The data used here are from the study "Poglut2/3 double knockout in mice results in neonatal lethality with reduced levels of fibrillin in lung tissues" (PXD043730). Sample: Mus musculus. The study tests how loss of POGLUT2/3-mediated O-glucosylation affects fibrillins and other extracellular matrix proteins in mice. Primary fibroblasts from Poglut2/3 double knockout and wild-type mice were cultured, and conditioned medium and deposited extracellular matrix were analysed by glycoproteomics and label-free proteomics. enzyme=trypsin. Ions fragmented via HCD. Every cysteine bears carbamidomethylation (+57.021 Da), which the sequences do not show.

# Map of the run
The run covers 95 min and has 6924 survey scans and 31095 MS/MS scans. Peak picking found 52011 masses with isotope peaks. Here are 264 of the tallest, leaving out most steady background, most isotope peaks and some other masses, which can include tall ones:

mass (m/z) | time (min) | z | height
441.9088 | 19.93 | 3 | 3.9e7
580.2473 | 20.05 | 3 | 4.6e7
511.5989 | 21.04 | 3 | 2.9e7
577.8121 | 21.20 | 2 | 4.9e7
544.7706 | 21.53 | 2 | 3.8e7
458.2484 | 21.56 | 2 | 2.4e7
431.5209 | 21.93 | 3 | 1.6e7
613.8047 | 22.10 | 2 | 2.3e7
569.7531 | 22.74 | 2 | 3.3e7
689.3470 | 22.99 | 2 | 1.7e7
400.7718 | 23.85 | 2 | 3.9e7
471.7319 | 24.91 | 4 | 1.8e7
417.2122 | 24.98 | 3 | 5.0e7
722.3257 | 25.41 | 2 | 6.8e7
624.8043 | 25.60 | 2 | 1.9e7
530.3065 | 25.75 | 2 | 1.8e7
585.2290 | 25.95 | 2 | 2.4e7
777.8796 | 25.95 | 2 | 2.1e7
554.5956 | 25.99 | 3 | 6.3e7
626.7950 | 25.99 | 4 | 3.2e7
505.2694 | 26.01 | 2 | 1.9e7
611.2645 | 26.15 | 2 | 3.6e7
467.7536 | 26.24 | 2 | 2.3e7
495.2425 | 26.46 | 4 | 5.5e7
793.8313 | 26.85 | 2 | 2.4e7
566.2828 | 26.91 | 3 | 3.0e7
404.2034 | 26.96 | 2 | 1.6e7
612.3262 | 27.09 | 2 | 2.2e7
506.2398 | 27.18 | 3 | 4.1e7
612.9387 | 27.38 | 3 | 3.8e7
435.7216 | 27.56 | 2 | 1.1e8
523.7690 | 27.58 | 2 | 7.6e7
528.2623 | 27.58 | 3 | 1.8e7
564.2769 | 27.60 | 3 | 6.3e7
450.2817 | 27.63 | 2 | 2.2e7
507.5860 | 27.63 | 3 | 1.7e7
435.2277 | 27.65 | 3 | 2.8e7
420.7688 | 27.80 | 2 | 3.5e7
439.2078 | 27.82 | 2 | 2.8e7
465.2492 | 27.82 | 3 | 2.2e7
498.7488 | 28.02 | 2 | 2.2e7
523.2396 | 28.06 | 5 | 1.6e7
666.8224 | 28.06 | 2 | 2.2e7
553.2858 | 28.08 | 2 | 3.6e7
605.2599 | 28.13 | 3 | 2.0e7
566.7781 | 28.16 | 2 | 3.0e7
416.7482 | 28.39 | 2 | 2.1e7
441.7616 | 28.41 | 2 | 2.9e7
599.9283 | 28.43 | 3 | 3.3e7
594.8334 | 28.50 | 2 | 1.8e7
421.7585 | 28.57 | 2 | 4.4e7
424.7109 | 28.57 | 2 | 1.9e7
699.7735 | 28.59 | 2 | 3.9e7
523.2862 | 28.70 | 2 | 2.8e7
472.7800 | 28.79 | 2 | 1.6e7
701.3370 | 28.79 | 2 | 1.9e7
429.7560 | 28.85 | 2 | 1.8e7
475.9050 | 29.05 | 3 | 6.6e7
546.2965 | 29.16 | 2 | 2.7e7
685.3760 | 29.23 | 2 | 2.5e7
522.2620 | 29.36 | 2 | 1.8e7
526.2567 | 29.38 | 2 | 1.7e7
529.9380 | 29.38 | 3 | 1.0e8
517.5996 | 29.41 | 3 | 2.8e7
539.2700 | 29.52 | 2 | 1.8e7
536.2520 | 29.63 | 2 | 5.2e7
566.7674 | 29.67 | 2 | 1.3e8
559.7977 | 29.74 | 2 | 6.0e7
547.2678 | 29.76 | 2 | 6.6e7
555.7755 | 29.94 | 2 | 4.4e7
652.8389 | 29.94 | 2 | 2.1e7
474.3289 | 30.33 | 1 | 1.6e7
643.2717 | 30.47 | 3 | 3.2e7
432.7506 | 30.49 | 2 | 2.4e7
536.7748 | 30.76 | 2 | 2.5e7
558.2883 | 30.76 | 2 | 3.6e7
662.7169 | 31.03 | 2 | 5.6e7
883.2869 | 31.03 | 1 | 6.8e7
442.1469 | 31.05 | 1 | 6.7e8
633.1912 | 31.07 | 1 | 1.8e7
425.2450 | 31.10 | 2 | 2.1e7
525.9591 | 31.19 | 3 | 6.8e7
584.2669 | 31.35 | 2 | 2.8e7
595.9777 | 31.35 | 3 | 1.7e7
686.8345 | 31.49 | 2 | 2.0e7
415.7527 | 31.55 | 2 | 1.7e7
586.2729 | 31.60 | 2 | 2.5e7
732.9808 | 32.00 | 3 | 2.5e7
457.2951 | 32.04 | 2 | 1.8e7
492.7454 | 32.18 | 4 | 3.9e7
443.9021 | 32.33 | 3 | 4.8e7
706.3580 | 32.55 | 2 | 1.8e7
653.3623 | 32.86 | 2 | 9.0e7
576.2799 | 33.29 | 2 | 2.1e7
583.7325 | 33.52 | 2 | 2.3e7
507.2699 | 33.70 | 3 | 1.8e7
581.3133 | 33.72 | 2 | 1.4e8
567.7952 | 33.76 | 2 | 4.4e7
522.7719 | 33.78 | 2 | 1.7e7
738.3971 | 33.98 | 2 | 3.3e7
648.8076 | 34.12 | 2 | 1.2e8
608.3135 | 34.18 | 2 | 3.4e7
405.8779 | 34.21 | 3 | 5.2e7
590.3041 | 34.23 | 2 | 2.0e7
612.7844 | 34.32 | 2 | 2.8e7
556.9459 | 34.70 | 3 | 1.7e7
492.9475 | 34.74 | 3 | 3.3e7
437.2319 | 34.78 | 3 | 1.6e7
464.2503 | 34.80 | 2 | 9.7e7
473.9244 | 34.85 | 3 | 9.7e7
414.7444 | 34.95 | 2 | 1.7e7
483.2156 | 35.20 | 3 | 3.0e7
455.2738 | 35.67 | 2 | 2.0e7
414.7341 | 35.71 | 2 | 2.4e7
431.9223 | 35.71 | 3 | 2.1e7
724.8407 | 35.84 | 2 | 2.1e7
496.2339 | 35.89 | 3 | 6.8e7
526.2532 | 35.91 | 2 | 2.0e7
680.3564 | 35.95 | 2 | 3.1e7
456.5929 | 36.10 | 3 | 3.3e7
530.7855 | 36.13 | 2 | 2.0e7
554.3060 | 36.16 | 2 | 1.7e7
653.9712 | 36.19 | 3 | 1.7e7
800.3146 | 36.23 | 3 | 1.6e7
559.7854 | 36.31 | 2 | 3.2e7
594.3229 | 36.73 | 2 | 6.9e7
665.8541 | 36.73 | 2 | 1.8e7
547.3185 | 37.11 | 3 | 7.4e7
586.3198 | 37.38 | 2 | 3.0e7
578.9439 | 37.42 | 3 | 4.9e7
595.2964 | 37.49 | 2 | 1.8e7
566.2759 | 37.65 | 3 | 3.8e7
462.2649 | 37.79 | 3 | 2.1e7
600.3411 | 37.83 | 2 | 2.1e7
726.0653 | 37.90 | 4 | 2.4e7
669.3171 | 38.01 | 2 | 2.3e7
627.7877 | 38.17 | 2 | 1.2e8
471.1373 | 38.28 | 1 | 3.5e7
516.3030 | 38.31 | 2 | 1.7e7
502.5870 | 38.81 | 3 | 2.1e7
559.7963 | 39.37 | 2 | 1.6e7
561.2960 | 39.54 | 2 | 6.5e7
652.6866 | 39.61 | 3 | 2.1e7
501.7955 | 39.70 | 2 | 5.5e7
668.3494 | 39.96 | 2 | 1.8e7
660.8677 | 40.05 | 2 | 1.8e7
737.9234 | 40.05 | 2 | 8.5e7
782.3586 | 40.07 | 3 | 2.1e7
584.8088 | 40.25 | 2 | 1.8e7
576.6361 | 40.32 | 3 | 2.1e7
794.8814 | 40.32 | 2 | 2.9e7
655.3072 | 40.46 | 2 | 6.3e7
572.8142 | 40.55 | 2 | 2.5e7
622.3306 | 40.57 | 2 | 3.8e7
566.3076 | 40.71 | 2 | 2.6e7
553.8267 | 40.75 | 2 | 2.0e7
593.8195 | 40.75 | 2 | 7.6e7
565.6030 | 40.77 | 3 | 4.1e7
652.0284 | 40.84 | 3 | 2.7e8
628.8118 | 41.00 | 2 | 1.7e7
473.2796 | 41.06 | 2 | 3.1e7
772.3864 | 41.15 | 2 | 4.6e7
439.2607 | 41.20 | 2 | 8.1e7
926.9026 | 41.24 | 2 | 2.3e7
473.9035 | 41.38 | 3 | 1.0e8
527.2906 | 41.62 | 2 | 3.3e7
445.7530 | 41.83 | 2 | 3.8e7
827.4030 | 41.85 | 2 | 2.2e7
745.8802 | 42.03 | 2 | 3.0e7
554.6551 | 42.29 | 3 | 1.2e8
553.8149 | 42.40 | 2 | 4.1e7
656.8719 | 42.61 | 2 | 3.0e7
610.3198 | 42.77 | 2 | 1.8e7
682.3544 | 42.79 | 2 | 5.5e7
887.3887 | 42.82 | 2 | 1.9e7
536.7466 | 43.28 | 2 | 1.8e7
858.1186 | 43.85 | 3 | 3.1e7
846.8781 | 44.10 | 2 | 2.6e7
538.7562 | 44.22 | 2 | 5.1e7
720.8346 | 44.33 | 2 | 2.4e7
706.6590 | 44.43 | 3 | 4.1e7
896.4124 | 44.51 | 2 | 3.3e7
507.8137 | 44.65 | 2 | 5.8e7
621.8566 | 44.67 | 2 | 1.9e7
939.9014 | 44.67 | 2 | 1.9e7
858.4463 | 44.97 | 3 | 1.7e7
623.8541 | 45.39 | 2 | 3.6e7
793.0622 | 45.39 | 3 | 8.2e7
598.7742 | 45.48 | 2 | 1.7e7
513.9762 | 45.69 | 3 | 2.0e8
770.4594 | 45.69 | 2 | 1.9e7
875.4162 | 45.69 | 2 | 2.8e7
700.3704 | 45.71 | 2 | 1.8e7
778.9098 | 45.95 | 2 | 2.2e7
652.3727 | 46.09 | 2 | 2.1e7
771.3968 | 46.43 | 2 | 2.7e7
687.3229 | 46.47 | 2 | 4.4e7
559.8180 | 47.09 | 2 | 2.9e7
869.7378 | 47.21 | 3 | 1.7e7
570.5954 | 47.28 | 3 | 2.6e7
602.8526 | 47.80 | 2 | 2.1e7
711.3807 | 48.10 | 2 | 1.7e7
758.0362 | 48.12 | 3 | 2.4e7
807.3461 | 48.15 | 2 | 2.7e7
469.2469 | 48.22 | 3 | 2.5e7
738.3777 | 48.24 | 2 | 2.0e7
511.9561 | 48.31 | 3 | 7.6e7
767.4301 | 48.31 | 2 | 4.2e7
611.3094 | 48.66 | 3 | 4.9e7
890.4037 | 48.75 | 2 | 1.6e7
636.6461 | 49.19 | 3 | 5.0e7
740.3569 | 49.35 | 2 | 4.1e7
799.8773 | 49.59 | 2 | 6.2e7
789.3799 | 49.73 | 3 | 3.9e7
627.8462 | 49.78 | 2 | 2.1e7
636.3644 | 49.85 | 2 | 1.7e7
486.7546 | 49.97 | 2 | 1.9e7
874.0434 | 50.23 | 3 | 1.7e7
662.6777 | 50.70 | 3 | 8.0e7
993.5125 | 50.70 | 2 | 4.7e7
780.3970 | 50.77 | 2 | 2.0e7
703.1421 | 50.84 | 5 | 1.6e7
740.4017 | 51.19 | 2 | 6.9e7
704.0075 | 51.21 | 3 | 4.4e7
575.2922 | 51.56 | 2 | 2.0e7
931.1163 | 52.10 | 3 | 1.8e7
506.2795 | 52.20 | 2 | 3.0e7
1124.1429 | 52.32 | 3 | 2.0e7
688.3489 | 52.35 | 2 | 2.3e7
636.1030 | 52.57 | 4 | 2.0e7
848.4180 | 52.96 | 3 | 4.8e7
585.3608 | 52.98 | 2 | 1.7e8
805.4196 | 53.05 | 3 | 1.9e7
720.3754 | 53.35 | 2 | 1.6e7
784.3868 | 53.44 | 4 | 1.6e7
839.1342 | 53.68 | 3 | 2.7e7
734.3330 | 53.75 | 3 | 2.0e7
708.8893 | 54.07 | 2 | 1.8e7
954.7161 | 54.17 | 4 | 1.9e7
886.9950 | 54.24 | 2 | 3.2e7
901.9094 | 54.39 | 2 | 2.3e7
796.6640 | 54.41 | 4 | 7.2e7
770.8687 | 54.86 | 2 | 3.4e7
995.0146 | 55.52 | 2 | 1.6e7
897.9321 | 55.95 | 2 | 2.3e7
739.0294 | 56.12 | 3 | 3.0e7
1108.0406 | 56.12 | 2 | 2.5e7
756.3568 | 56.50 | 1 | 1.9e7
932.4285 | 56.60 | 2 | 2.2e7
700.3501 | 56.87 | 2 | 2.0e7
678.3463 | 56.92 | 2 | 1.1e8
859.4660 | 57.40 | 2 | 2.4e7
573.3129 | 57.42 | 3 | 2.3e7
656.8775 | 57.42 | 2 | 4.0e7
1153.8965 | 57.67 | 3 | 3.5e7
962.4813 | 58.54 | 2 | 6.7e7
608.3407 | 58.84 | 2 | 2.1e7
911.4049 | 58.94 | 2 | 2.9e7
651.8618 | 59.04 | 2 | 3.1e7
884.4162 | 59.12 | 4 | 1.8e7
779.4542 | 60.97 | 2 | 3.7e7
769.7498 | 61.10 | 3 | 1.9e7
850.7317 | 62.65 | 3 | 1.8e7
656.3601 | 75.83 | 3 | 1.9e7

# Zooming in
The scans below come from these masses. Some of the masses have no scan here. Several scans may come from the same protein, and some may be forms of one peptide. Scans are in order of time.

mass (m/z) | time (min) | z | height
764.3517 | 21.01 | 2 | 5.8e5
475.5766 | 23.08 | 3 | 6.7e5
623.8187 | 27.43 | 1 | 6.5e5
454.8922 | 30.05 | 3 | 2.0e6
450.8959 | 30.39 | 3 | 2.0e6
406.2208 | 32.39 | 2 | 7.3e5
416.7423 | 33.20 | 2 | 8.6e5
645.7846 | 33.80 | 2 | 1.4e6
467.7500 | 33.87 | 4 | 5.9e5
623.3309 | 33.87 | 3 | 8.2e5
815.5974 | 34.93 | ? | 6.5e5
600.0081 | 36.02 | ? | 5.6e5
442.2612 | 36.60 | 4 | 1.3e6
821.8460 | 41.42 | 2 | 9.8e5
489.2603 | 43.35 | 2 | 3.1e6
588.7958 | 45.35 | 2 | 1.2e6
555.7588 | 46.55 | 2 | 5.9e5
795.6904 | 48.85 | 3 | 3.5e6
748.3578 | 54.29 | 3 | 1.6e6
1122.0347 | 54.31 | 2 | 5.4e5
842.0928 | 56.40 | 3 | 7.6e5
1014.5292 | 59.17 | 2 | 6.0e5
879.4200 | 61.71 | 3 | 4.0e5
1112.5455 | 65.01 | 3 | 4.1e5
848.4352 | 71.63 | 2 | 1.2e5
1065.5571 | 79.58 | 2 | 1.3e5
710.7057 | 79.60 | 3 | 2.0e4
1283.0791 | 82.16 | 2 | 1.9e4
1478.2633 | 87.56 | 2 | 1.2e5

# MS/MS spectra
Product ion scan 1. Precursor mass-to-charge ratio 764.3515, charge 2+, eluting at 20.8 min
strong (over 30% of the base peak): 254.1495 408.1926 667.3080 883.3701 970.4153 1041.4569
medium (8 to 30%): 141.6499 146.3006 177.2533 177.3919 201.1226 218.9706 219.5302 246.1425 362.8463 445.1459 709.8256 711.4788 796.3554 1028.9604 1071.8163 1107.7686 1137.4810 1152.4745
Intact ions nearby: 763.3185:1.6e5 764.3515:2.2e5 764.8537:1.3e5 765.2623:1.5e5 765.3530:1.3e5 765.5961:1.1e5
Peptide: ASLSQASSEGTTTCK, 0.90
Annotation:
ion	m/z
y10	1041.4569
y9	970.4153
b3-H2O	254.1495
y6	667.3080
y3	408.1926
y11-NH3	1152.4745
SL internal	201.1226
y7	796.3554

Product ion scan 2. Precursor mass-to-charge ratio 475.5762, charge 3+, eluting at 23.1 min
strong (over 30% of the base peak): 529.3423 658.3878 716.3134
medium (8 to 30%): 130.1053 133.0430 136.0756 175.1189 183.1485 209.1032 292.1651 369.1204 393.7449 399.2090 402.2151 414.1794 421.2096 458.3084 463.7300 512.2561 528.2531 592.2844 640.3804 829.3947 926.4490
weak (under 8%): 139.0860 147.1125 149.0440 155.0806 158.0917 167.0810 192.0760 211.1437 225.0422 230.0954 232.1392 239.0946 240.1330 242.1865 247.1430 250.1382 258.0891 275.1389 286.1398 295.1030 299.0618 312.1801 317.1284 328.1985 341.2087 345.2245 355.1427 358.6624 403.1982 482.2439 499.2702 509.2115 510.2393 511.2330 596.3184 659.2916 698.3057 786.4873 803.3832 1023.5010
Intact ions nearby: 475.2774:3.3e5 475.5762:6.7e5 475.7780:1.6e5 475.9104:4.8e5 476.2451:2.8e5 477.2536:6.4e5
Peptide: IKCPPIGMESHR, 0.99
Annotation:
ion	m/z
y6	716.3134
y1	175.1189
y4	528.2531
y8	926.4490
y3	399.2090
y9 2+	512.2561
y7	829.3947
b3	402.2151
imm C(cam)	133.0430
y8 2+	463.7300
y5	659.2916
y4-NH3	511.2330
b4	499.2702
b2	242.1865
b4 2+	250.1382
y1-NH3	158.0917
b5	596.3184
b4-NH3	482.2439
y9	1023.5010
y4-H2O	510.2393
y2	312.1801
y6-H2O	698.3057
CPP internal	355.1427
y6 2+	358.6624

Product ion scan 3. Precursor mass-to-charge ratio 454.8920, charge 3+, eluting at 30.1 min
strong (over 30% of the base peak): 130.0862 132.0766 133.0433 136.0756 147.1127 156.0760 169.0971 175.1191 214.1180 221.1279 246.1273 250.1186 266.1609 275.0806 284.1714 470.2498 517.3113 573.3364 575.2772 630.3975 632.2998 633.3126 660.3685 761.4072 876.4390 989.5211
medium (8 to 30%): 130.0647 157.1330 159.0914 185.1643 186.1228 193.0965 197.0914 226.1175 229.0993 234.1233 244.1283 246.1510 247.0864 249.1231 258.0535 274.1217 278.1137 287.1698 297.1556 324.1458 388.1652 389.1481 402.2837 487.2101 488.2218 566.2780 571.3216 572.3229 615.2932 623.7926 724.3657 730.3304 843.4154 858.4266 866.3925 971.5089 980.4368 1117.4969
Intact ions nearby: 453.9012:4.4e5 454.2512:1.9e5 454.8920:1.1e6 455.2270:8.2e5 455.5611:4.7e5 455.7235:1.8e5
Peptide: VNCLDKYWHK, 0.99
Annotation:
ion	m/z
y6	876.4390
imm Y	136.0756
y1	147.1127
y2	284.1714
y4	633.3126
y2-H2O	266.1609
y1-NH3	130.0862
y9 2+	632.2998
y3	470.2498
y7	989.5211
y5	761.4072
y8 2+	575.2772
b2	214.1180
imm C(cam)	133.0433
y9-NH3 2+	623.7926
YWH internal	487.2101
b2-NH3	197.0914
NCL internal	388.1652
y6-H2O	858.4266
CLD internal	389.1481
imm W	159.0914
a2	186.1228
y8-H2O 2+	566.2780
y7-H2O	971.5089

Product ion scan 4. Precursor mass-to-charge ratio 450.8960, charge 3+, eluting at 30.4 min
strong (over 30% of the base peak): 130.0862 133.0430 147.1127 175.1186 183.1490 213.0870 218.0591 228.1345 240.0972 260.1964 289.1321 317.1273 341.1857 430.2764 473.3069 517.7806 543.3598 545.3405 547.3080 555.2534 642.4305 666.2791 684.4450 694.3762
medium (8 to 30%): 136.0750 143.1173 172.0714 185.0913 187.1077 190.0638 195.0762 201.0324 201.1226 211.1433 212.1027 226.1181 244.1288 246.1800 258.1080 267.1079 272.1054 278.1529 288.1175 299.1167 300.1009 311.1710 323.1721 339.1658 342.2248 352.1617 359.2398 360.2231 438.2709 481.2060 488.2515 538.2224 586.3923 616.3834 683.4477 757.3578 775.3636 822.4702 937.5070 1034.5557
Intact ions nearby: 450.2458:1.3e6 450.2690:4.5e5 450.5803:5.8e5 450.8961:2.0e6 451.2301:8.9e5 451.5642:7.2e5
Peptide: CGVPDKFGTEIK, 0.99
Annotation:
ion	m/z
b3	317.1273
b2	218.0591
y1	147.1127
y1-NH3	130.0862
y5	547.3080
y6	694.3762
y2	260.1964
y9 2+	517.7806
a1	133.0430
a3	289.1321
y7	822.4702
a2	190.0638
y9	1034.5557
PDKF internal	488.2515
GTE internal	288.1175
b3-H2O	299.1167

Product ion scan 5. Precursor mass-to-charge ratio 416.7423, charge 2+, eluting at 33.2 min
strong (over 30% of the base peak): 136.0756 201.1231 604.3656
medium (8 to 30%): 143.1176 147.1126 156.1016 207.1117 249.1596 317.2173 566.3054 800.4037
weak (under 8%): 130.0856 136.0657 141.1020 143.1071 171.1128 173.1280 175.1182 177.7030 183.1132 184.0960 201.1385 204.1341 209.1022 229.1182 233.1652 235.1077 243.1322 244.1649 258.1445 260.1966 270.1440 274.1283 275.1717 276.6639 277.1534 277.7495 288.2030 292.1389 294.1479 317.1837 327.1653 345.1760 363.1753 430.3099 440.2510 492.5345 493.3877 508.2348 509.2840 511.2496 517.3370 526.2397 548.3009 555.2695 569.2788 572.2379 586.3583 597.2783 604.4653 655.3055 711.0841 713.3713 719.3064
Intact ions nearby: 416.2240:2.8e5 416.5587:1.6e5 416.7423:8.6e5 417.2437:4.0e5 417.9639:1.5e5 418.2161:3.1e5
Peptide: DISSIGLK, 0.99
Annotation:
ion	m/z
a2	201.1231
y6	604.3656
IG-CO internal	143.1176
y3	317.2173
y1	147.1126
SSIG internal	345.1760
b2	229.1182
IG internal	171.1128
y5	517.3370
y1-NH3	130.0856
y2	260.1966
y6-H2O	586.3583
SIG internal	258.1445

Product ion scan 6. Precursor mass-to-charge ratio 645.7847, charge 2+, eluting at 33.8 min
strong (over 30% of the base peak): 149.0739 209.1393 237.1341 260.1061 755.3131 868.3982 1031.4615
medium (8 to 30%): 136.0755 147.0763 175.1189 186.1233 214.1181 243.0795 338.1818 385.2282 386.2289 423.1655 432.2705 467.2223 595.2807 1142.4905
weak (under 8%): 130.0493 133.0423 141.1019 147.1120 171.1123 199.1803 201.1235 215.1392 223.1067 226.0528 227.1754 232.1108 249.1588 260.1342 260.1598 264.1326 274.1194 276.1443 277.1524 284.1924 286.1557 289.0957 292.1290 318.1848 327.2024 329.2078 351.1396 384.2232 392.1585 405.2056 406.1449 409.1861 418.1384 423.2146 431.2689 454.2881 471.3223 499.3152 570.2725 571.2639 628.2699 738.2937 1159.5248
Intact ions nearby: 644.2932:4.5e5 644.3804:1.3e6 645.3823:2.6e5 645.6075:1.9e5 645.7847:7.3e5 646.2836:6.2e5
Peptide: MQYLCQEYR, 0.99
Annotation:
ion	m/z
y7	1031.4615
b2	260.1061
y5	755.3131
y6	868.3982
y2	338.1818
b2-NH3	243.0795
imm Y	136.0755
b3	423.1655
y1	175.1189
y8-NH3	1142.4905
y4	595.2807
y3	467.2223
y8	1159.5248
YL-CO internal	249.1588
a2	232.1108
imm C(cam)	133.0423
y5-NH3	738.2937
b3-NH3	406.1449
CQ internal	289.0957
LC internal	274.1194
CQE internal	418.1384
QY internal	292.1290
QY-CO internal	264.1326
YL internal	277.1524

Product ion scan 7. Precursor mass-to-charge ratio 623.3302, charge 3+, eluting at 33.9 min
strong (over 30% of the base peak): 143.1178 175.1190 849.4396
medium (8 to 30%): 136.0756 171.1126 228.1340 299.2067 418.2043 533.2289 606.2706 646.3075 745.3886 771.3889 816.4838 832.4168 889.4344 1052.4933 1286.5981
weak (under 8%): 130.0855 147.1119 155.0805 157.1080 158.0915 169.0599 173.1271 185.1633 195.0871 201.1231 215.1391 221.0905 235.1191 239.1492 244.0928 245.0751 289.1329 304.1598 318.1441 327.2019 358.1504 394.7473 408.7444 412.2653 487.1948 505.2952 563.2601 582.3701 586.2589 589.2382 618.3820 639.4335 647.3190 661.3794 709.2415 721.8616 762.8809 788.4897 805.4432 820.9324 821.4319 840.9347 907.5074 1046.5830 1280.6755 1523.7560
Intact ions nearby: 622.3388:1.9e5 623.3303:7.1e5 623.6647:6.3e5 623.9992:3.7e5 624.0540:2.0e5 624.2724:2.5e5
Peptide: GLGVVRPHYGSVLDNER, 0.99
Annotation:
ion	m/z
a2	143.1178
y15 2+	849.4396
y1	175.1190
y3	418.2043
y8	889.4344
imm Y	136.0756
b2	171.1126
y5	646.3075
b8	816.4838
y13 2+	771.3889
b3	228.1340
y7	832.4168
y4	533.2289
a4	299.2067
y6	745.3886
y9	1052.4933
y11	1286.5981
b8 2+	408.7444
y14 2+ M+1	821.4319
a8	788.4897
b6	582.3701
y12 2+	721.8616
GVVR internal	412.2653
PH internal	235.1191
b4	327.2019
y13-NH3 2+	762.8809
y15-NH3 2+	840.9347
y14 2+	820.9324
y1-NH3	158.0915
y2	304.1598
y1-H2O	157.1080
YG internal	221.0905
NE internal	244.0928
HYG internal	358.1504
y13-H2O	1523.7560

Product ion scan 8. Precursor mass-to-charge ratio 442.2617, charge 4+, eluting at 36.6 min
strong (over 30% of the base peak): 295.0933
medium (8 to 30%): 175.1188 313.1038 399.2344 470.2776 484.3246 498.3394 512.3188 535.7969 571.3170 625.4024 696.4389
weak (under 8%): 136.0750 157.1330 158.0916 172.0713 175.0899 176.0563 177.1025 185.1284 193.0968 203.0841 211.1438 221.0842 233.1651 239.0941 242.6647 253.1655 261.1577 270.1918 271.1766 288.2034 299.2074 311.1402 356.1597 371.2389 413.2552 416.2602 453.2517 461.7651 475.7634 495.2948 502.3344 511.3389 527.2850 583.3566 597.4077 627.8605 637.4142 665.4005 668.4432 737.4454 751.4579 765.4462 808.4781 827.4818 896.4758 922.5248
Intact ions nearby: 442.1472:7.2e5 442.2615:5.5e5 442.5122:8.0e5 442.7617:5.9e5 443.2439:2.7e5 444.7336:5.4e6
Peptide: IREILAMNGNRPILR, 0.99
Annotation:
ion	m/z
b4	512.3188
y8 2+	470.2776
b6	696.4389
b5	625.4024
y1	175.1188
y10 2+	571.3170
a4	484.3246
b3	399.2344
y9 2+	535.7969
y4	498.3394
a6	668.4432
a5	597.4077
a3	371.2389
y7 2+	413.2552
b2-NH3	253.1655
AM-CO internal	175.0899
y8-NH3	922.5248
y2	288.2034
y1-NH3	158.0916
y8-NH3 2+	461.7651
y7-NH3	808.4781
y5-NH3	637.4142
y9-NH3 2+	527.2850
y11 2+	627.8605
b7	827.4818
b2	270.1918
LA internal	185.1284
y2-NH3	271.1766
AM internal	203.0841
y6-NH3	751.4579
PI internal	211.1438
LA-CO internal	157.1330
NG internal	172.0713
b4-NH3	495.2948

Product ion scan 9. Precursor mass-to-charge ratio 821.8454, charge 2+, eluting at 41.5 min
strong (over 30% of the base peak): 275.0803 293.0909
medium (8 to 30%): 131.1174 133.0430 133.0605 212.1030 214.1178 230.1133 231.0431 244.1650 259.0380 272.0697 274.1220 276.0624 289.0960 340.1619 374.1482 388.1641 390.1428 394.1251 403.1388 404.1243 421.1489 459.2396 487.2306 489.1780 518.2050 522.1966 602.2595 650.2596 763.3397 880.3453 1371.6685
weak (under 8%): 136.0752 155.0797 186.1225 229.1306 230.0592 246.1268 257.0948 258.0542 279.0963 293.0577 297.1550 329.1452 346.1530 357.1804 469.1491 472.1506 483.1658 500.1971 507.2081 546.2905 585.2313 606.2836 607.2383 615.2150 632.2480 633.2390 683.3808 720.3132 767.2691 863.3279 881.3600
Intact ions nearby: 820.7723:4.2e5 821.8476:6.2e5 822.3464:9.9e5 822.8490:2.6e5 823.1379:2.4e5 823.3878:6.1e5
Peptide: ICNVDYDIGATQCN, 0.99
Annotation:
ion	m/z
y2	293.0909
y2-H2O	275.0803
b2	274.1220
TQ internal	230.1133
imm C(cam)	133.0430
y3-H2O	403.1388
b3	388.1641
y1	133.0605
CNV internal	374.1482
y2-NH3	276.0624
y4	522.1966
TQ-H2O internal	212.1030
b7	880.3453
b4	487.2306
y3	421.1489
TQC internal	390.1428
CNVD internal	489.1780
QC internal	289.0960
a4	459.2396
y6	650.2596
b5	602.2595
DYD internal	394.1251
y7	763.3397
y3-NH3	404.1243
NV internal	214.1178
imm Y	136.0752
b7-NH3	863.3279
y6-H2O	632.2480
NV-CO internal	186.1225
NVD internal	329.1452
a2	246.1268
DYDI internal	507.2081
DY internal	279.0963
b5-NH3	585.2313

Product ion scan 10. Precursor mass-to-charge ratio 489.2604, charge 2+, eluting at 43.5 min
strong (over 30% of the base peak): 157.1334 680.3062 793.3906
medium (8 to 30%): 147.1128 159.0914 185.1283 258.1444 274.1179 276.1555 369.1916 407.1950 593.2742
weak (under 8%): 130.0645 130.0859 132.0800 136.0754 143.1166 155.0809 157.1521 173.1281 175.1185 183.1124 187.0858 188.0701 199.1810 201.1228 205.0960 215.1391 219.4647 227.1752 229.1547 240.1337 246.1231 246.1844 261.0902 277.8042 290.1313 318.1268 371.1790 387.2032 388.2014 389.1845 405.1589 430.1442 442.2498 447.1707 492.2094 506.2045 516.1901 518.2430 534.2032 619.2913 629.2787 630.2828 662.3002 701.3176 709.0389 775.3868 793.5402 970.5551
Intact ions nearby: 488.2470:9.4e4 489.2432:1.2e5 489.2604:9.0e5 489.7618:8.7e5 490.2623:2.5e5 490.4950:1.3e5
Peptide: AIISWMEK, 0.99
Annotation:
ion	m/z
a2	157.1334
y6	793.3906
y5	680.3062
b2	185.1283
y3	407.1950
y4	593.2742
imm W	159.0914
SW internal	274.1179
y2	276.1555
y2-H2O	258.1444
ISW-H2O internal	369.1916
y1	147.1128
ISW internal	387.2032
ME internal	261.0902
II-CO internal	199.1810
y1-NH3	130.0859
IS internal	201.1228
SWM internal	405.1589
SWME internal	534.2032
IS-CO internal	173.1281
WME internal	447.1707
WM-CO internal	290.1313
y5-H2O	662.3002
y6-H2O	775.3868
SW-CO internal	246.1231
IS-H2O internal	183.1124
WM internal	318.1268
ISWM internal	518.2430
y3-H2O	389.1845
II internal	227.1752

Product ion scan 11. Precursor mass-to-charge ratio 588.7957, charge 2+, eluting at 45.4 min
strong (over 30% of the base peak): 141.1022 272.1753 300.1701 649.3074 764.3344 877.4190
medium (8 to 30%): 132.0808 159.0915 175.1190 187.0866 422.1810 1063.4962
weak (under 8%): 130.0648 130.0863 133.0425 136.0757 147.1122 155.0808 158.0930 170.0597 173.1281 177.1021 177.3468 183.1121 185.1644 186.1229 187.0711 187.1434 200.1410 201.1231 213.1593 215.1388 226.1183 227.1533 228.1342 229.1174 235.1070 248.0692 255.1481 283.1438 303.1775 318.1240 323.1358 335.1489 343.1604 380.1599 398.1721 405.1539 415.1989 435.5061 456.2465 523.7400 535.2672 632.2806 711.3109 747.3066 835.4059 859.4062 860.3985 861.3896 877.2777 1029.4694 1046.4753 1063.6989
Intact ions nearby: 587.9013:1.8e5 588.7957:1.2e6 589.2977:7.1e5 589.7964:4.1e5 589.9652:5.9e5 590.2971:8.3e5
Peptide: IWLDNLSCR, 0.99
Annotation:
ion	m/z
y7	877.4190
a2	272.1753
y6	764.3344
b2	300.1701
y5	649.3074
imm W	159.0915
y8	1063.4962
y3	422.1810
y1	175.1190
y4	535.2672
y7-NH3	860.3985
LS internal	201.1231
y2	335.1489
y3-NH3	405.1539
LS-H2O internal	183.1121
LDN internal	343.1604
y2-NH3	318.1240
y7-H2O	859.4062
y6-NH3	747.3066
LD internal	229.1174
y5-NH3	632.2806
NL internal	228.1342
y1-NH3	158.0930
imm C(cam)	133.0425
WLD internal	415.1989
NL-CO internal	200.1410
y8-NH3 2+	523.7400
SC internal	248.0692
LDNL internal	456.2465
y8-NH3	1046.4753
LS-CO internal	173.1281

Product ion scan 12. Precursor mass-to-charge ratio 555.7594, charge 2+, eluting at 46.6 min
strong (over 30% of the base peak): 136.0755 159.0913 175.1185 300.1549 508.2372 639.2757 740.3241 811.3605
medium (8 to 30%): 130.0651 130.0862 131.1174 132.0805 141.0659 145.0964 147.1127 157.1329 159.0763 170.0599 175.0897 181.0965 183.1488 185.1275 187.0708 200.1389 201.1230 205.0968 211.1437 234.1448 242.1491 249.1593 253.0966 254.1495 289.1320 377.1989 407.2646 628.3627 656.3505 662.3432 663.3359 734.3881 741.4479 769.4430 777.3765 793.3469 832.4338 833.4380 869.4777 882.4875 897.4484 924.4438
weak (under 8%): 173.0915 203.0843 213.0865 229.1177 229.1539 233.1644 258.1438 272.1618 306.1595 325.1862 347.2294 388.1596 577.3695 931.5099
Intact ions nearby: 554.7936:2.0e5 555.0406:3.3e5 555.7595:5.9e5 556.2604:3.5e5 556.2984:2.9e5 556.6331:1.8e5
Peptide: ADLATMMAMR, 0.99
Annotation:
ion	m/z
y6	740.3241
y7	811.3605
y5	639.2757
b3	300.1549
y4	508.2372
y1	175.1185
y3	377.1989
b2	187.0708
y8	924.4438
y7-H2O	793.3469
a2	159.0763
y2-NH3	289.1320
a3	272.1618
y2	306.1595

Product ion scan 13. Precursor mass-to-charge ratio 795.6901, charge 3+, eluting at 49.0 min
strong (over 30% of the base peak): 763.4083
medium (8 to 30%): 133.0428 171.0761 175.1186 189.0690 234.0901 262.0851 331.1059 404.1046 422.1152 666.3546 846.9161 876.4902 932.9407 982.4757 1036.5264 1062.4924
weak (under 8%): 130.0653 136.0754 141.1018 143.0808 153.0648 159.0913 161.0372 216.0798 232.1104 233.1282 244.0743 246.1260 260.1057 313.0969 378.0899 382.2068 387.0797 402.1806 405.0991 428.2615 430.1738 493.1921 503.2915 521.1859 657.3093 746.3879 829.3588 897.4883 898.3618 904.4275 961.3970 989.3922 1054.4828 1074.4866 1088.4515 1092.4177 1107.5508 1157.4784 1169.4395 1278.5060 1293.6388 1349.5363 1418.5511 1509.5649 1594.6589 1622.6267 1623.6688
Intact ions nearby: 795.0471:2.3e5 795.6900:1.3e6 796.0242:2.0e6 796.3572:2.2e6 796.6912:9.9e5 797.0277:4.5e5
Peptide: unidentified

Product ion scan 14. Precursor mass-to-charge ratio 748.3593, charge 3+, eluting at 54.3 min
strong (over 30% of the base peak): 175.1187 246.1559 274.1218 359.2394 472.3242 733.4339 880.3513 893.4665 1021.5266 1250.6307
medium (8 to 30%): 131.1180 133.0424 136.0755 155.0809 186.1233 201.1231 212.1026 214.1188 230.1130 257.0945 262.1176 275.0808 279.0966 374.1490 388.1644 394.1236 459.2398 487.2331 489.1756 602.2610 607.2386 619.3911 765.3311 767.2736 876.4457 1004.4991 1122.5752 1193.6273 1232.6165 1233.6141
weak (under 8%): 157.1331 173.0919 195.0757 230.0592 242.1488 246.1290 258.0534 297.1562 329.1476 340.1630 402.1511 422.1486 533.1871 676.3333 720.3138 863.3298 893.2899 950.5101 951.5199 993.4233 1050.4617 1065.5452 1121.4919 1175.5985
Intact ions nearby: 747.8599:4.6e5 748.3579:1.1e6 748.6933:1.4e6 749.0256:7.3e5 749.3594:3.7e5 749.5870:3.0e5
Compared with scan 9, this peptide measures about 600.38 Da heavier. The peaks in common include scan 9's b2, b3, b4, b5 and b7. Shifted by that mass: scan 9's y1 to 733.4339 (y6 here), y2 to 893.4665 (y7 here), y3 to 1021.5266 (y8 here), y4 to 1122.5752 (y9 here), y6 to 1250.6307 (y11 here).
Peptide: ICNVDYDIGATQCNFILAR, 0.99
Annotation:
ion	m/z
y7	893.4665
y3	359.2394
b7	880.3513
y6	733.4339
y8	1021.5266
y2	246.1559
b2	274.1218
y1	175.1187
y4	472.3242
y11	1250.6307
y9	1122.5752
y5	619.3911
b3	388.1644
imm Y	136.0755
TQ internal	230.1130
CN internal	275.0808
b5	602.2610
DYD internal	394.1236
b4	487.2331
y11-NH3	1233.6141
y8-NH3	1004.4991
y11-H2O	1232.6165
NV-CO internal	186.1233
NV internal	214.1188
AT-H2O internal	155.0809
TQ-H2O internal	212.1026
CNVD internal	489.1756
CNV internal	374.1490
DY internal	279.0966
imm C(cam)	133.0424
a4	459.2398
y7-NH3	876.4457
NF internal	262.1176
b7-NH3	863.3298
CNF internal	422.1486
AT internal	173.0919
NVD internal	329.1476
a2	246.1290
b9	1050.4617
y10-H2O	1175.5985
IGA internal	242.1488
b10	1121.4919

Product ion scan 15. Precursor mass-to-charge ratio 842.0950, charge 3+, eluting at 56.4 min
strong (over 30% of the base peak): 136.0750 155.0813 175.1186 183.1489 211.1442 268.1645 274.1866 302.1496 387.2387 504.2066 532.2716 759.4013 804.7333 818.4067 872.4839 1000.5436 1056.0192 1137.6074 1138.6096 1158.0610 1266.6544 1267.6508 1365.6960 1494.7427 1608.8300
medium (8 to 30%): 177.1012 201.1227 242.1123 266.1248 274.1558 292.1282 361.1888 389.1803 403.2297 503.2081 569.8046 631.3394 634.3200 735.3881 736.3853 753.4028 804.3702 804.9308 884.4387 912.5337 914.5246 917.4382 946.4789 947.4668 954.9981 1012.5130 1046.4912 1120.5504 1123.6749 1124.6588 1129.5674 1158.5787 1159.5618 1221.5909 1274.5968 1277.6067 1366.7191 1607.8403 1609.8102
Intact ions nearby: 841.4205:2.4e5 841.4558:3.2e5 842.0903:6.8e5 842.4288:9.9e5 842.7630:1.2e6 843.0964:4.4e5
Peptide: LPGFSDSNVIEVEHQLQVEEVR, 0.99
Annotation:
ion	m/z
PG internal	155.0813
y7	872.4839
y2	274.1866
y8	1000.5436
a2	183.1489
y9 M+1	1138.6096
PGF internal	302.1496
y1	175.1186
y10 M+1	1267.6508
y9	1137.6074
y6	759.4013
y12	1494.7427
b2	211.1442
y10	1266.6544
y11	1365.6960
PGFSD internal	504.2066
b3	268.1645
y4	532.2716
b9	917.4382
y5	631.3394
b11	1159.5618
y19-NH3 2+	1120.5504
GFS internal	292.1282
y13	1607.8403
y3	403.2297
PGFS internal	389.1803
HQ internal	266.1248
b10-H2O	1012.5130
b17 2+	947.4668

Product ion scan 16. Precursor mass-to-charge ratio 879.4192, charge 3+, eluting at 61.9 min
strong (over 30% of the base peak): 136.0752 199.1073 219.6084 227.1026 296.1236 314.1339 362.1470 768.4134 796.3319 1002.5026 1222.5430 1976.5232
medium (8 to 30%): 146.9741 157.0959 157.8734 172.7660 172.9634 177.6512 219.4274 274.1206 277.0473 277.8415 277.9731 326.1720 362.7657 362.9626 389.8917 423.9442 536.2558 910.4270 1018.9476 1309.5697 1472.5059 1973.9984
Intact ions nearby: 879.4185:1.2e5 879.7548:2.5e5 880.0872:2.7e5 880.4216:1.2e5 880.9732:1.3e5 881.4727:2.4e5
Peptide: LGPCLQVYAPEVSPESIMECATGK, 0.90
Annotation:
ion	m/z
y11	1222.5430
y7	796.3319
b9	1002.5026
imm Y	136.0752
SPE-H2O internal	296.1236
SPE internal	314.1339
b7	768.4134
PEV internal	326.1720
y5	536.2558
y12	1309.5697

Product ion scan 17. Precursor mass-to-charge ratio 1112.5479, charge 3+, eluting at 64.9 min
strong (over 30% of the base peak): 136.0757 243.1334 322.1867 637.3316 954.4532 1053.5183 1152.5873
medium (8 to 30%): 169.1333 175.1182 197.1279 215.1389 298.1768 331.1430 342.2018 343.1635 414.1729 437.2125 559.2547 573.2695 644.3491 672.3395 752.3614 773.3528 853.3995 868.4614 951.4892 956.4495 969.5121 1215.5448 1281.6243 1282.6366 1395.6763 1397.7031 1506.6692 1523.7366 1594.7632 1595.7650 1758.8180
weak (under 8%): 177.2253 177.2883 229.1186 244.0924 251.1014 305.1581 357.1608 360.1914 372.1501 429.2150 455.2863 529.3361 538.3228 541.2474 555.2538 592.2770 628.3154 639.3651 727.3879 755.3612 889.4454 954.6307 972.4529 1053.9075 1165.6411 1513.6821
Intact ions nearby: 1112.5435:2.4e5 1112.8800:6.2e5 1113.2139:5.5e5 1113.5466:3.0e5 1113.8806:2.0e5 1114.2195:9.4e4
Peptide: LEVLGCPVTPVYSYYAQNEVVTTDSLDFR, 0.99
Annotation:
ion	m/z
y2	322.1867
y8	954.4532
y9	1053.5183
imm Y	136.0757
y5	637.3316
y10	1152.5873
b2	243.1334
y7	853.3995
b6	672.3395
b3	342.2018
y12	1395.6763
y14 M+1	1595.7650
b13-H2O	1397.7031
b9	969.5121
PV-CO internal	169.1333
y11 M+1	1282.6366
y11	1281.6243
y1	175.1182
y6	752.3614
b8	868.4614
y13	1523.7366
PV internal	197.1279
a2	215.1389
b9-H2O	951.4892
y14	1594.7632
y3	437.2125
PVYSYY internal	773.3528
LGC internal	331.1430
NEV internal	343.1635
PVT internal	298.1768
NE internal	244.0924
PVY internal	360.1914
YS internal	251.1014
QNE internal	372.1501
EV internal	229.1186
b11	1165.6411
b4	455.2863
CPV internal	357.1608
y2-NH3	305.1581

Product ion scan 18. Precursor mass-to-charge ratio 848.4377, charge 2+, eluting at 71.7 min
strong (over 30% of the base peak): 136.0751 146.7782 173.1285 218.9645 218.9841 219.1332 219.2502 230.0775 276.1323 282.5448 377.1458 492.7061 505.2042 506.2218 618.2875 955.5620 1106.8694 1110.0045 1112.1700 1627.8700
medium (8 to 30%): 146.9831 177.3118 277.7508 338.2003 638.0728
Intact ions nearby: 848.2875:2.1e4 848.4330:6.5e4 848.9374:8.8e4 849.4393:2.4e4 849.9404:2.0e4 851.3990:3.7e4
Peptide: NDFQLIGIQDGYLSL, 0.85 or other, 0.15
Annotation:
ion	m/z
imm Y	136.0751
y2	219.1332
b5	618.2875
b2	230.0775
b3	377.1458
b4	505.2042
FQ internal	276.1323

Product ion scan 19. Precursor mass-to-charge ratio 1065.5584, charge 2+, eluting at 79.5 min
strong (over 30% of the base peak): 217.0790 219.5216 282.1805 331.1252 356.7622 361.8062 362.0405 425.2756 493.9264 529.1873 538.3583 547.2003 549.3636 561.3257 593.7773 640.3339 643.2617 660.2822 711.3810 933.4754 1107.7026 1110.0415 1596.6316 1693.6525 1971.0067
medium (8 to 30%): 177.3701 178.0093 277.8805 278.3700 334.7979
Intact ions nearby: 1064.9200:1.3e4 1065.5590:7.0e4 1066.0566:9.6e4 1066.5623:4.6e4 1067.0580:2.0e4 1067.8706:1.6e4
Peptide: SENTDIPTLLIPAITAADAGF, 0.75 or other, 0.25
Annotation:
ion	m/z
y10	933.4754
PTLLI internal	538.3583
IPTL internal	425.2756
b5	547.2003
b6	660.2822
b6-NH3	643.2617
b5-H2O	529.1873
IPA internal	282.1805
b2	217.0790
b3	331.1252

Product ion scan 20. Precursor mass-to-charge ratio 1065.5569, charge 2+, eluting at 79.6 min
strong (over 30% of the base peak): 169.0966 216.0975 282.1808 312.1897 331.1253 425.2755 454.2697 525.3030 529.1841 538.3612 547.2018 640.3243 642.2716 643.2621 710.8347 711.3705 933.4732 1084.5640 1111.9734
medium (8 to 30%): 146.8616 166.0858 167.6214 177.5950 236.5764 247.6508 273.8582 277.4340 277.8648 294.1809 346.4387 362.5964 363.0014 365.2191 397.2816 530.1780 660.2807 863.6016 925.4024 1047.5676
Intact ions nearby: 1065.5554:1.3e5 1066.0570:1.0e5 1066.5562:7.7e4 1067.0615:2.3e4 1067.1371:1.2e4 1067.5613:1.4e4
Peptide: SENTDIPTLLIPAITAADAGF, 0.85 or other, 0.15
Annotation:
ion	m/z
y10	933.4732
IPTL internal	425.2755
IPA internal	282.1808
PTLLI internal	538.3612
b6-NH3	643.2621
b6-H2O	642.2716
b5	547.2018
b10	1084.5640
b5-H2O	529.1841
PAITAA internal	525.3030
b3	331.1253
PAITA internal	454.2697
b6	660.2807
b5-NH3	530.1780
y1	166.0858

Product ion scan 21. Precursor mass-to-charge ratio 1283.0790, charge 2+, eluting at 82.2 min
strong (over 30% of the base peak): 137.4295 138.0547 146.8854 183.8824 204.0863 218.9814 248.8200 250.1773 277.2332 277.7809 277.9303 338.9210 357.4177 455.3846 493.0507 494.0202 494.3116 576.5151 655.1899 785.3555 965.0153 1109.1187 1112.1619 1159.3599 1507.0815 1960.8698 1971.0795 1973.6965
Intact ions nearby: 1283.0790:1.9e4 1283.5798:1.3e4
Peptide: none found

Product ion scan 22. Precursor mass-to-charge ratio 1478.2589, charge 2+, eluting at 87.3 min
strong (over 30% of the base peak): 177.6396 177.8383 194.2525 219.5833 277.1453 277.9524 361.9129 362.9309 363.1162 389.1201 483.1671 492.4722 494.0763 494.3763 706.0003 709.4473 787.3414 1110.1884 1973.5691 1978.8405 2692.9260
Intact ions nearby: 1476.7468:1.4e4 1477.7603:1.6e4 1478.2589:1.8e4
Peptide: no peptide assigned

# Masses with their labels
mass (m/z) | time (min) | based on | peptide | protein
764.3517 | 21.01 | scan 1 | ASLSQASSEGTTTCK | Ifi30
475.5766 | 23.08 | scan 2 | IKCPPIGMESHR | Aebp1
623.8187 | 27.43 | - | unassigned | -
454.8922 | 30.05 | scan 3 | VNCLDKYWHK | Lasp1 (or a close relative)
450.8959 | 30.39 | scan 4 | CGVPDKFGTEIK | Mmp14
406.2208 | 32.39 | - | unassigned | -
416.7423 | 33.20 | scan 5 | DISSIGLK | Cand1
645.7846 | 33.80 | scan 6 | MQYLCQEYR | Aebp1
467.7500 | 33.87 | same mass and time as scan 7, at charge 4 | GLGVVRPHYGSVLDNER | Iqgap1
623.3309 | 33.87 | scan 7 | GLGVVRPHYGSVLDNER | Iqgap1
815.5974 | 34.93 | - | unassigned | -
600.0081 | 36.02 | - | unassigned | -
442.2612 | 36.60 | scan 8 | IREILAMNGNRPILR | Aebp1
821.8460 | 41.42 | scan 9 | ICNVDYDIGATQCN | Aebp1
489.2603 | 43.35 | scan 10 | AIISWMEK | Aebp1
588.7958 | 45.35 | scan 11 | IWLDNLSCR | Loxl3
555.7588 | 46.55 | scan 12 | ADLATMMAMR | Mmp14
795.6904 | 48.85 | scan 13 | unassigned | -
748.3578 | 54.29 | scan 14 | ICNVDYDIGATQCNFILAR | Aebp1
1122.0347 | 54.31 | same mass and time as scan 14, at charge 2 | ICNVDYDIGATQCNFILAR | Aebp1
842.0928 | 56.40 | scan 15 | LPGFSDSNVIEVEHQLQVEEVR | Loxl3
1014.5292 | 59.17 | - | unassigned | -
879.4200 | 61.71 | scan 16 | LGPCLQVYAPEVSPESIMECATGK | Ifi30
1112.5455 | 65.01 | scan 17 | LEVLGCPVTPVYSYYAQNEVVTTDSLDFR | Aebp1
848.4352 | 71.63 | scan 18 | NDFQLIGIQDGYLSL | Eif5a
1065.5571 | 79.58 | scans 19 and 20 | SENTDIPTLLIPAITAADAGF | Hspg2
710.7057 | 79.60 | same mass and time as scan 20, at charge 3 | SENTDIPTLLIPAITAADAGF | Hspg2
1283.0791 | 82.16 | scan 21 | unassigned | -
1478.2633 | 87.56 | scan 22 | unassigned | -

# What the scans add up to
- Scans 1 and 16: 2 peptides of Gamma-interferon-inducible lysosomal thiol reductase (Ifi30, Q9ESY9). These scans cover residues 27-41 and 156-179 of its 248 residues.
- Scans 2, 6, 8, 9, 10, 14 and 17: 7 peptides of Adipocyte enhancer-binding protein 1 (Aebp1, Q640N1). These scans cover residues 374-385, 526-554, 630-638, 737-744, 957-975 and 981-995 of its 1128 residues.
- Scans 4 and 12: 2 peptides of Matrix metalloproteinase-14 (Mmp14, P53690). These scans cover residues 80-89 and 93-104 of its 582 residues.
- Scans 11 and 15: 2 peptides of Lysyl oxidase homolog 3 (Loxl3, Q9Z175). These scans cover residues 108-116 and 150-171 of its 754 residues.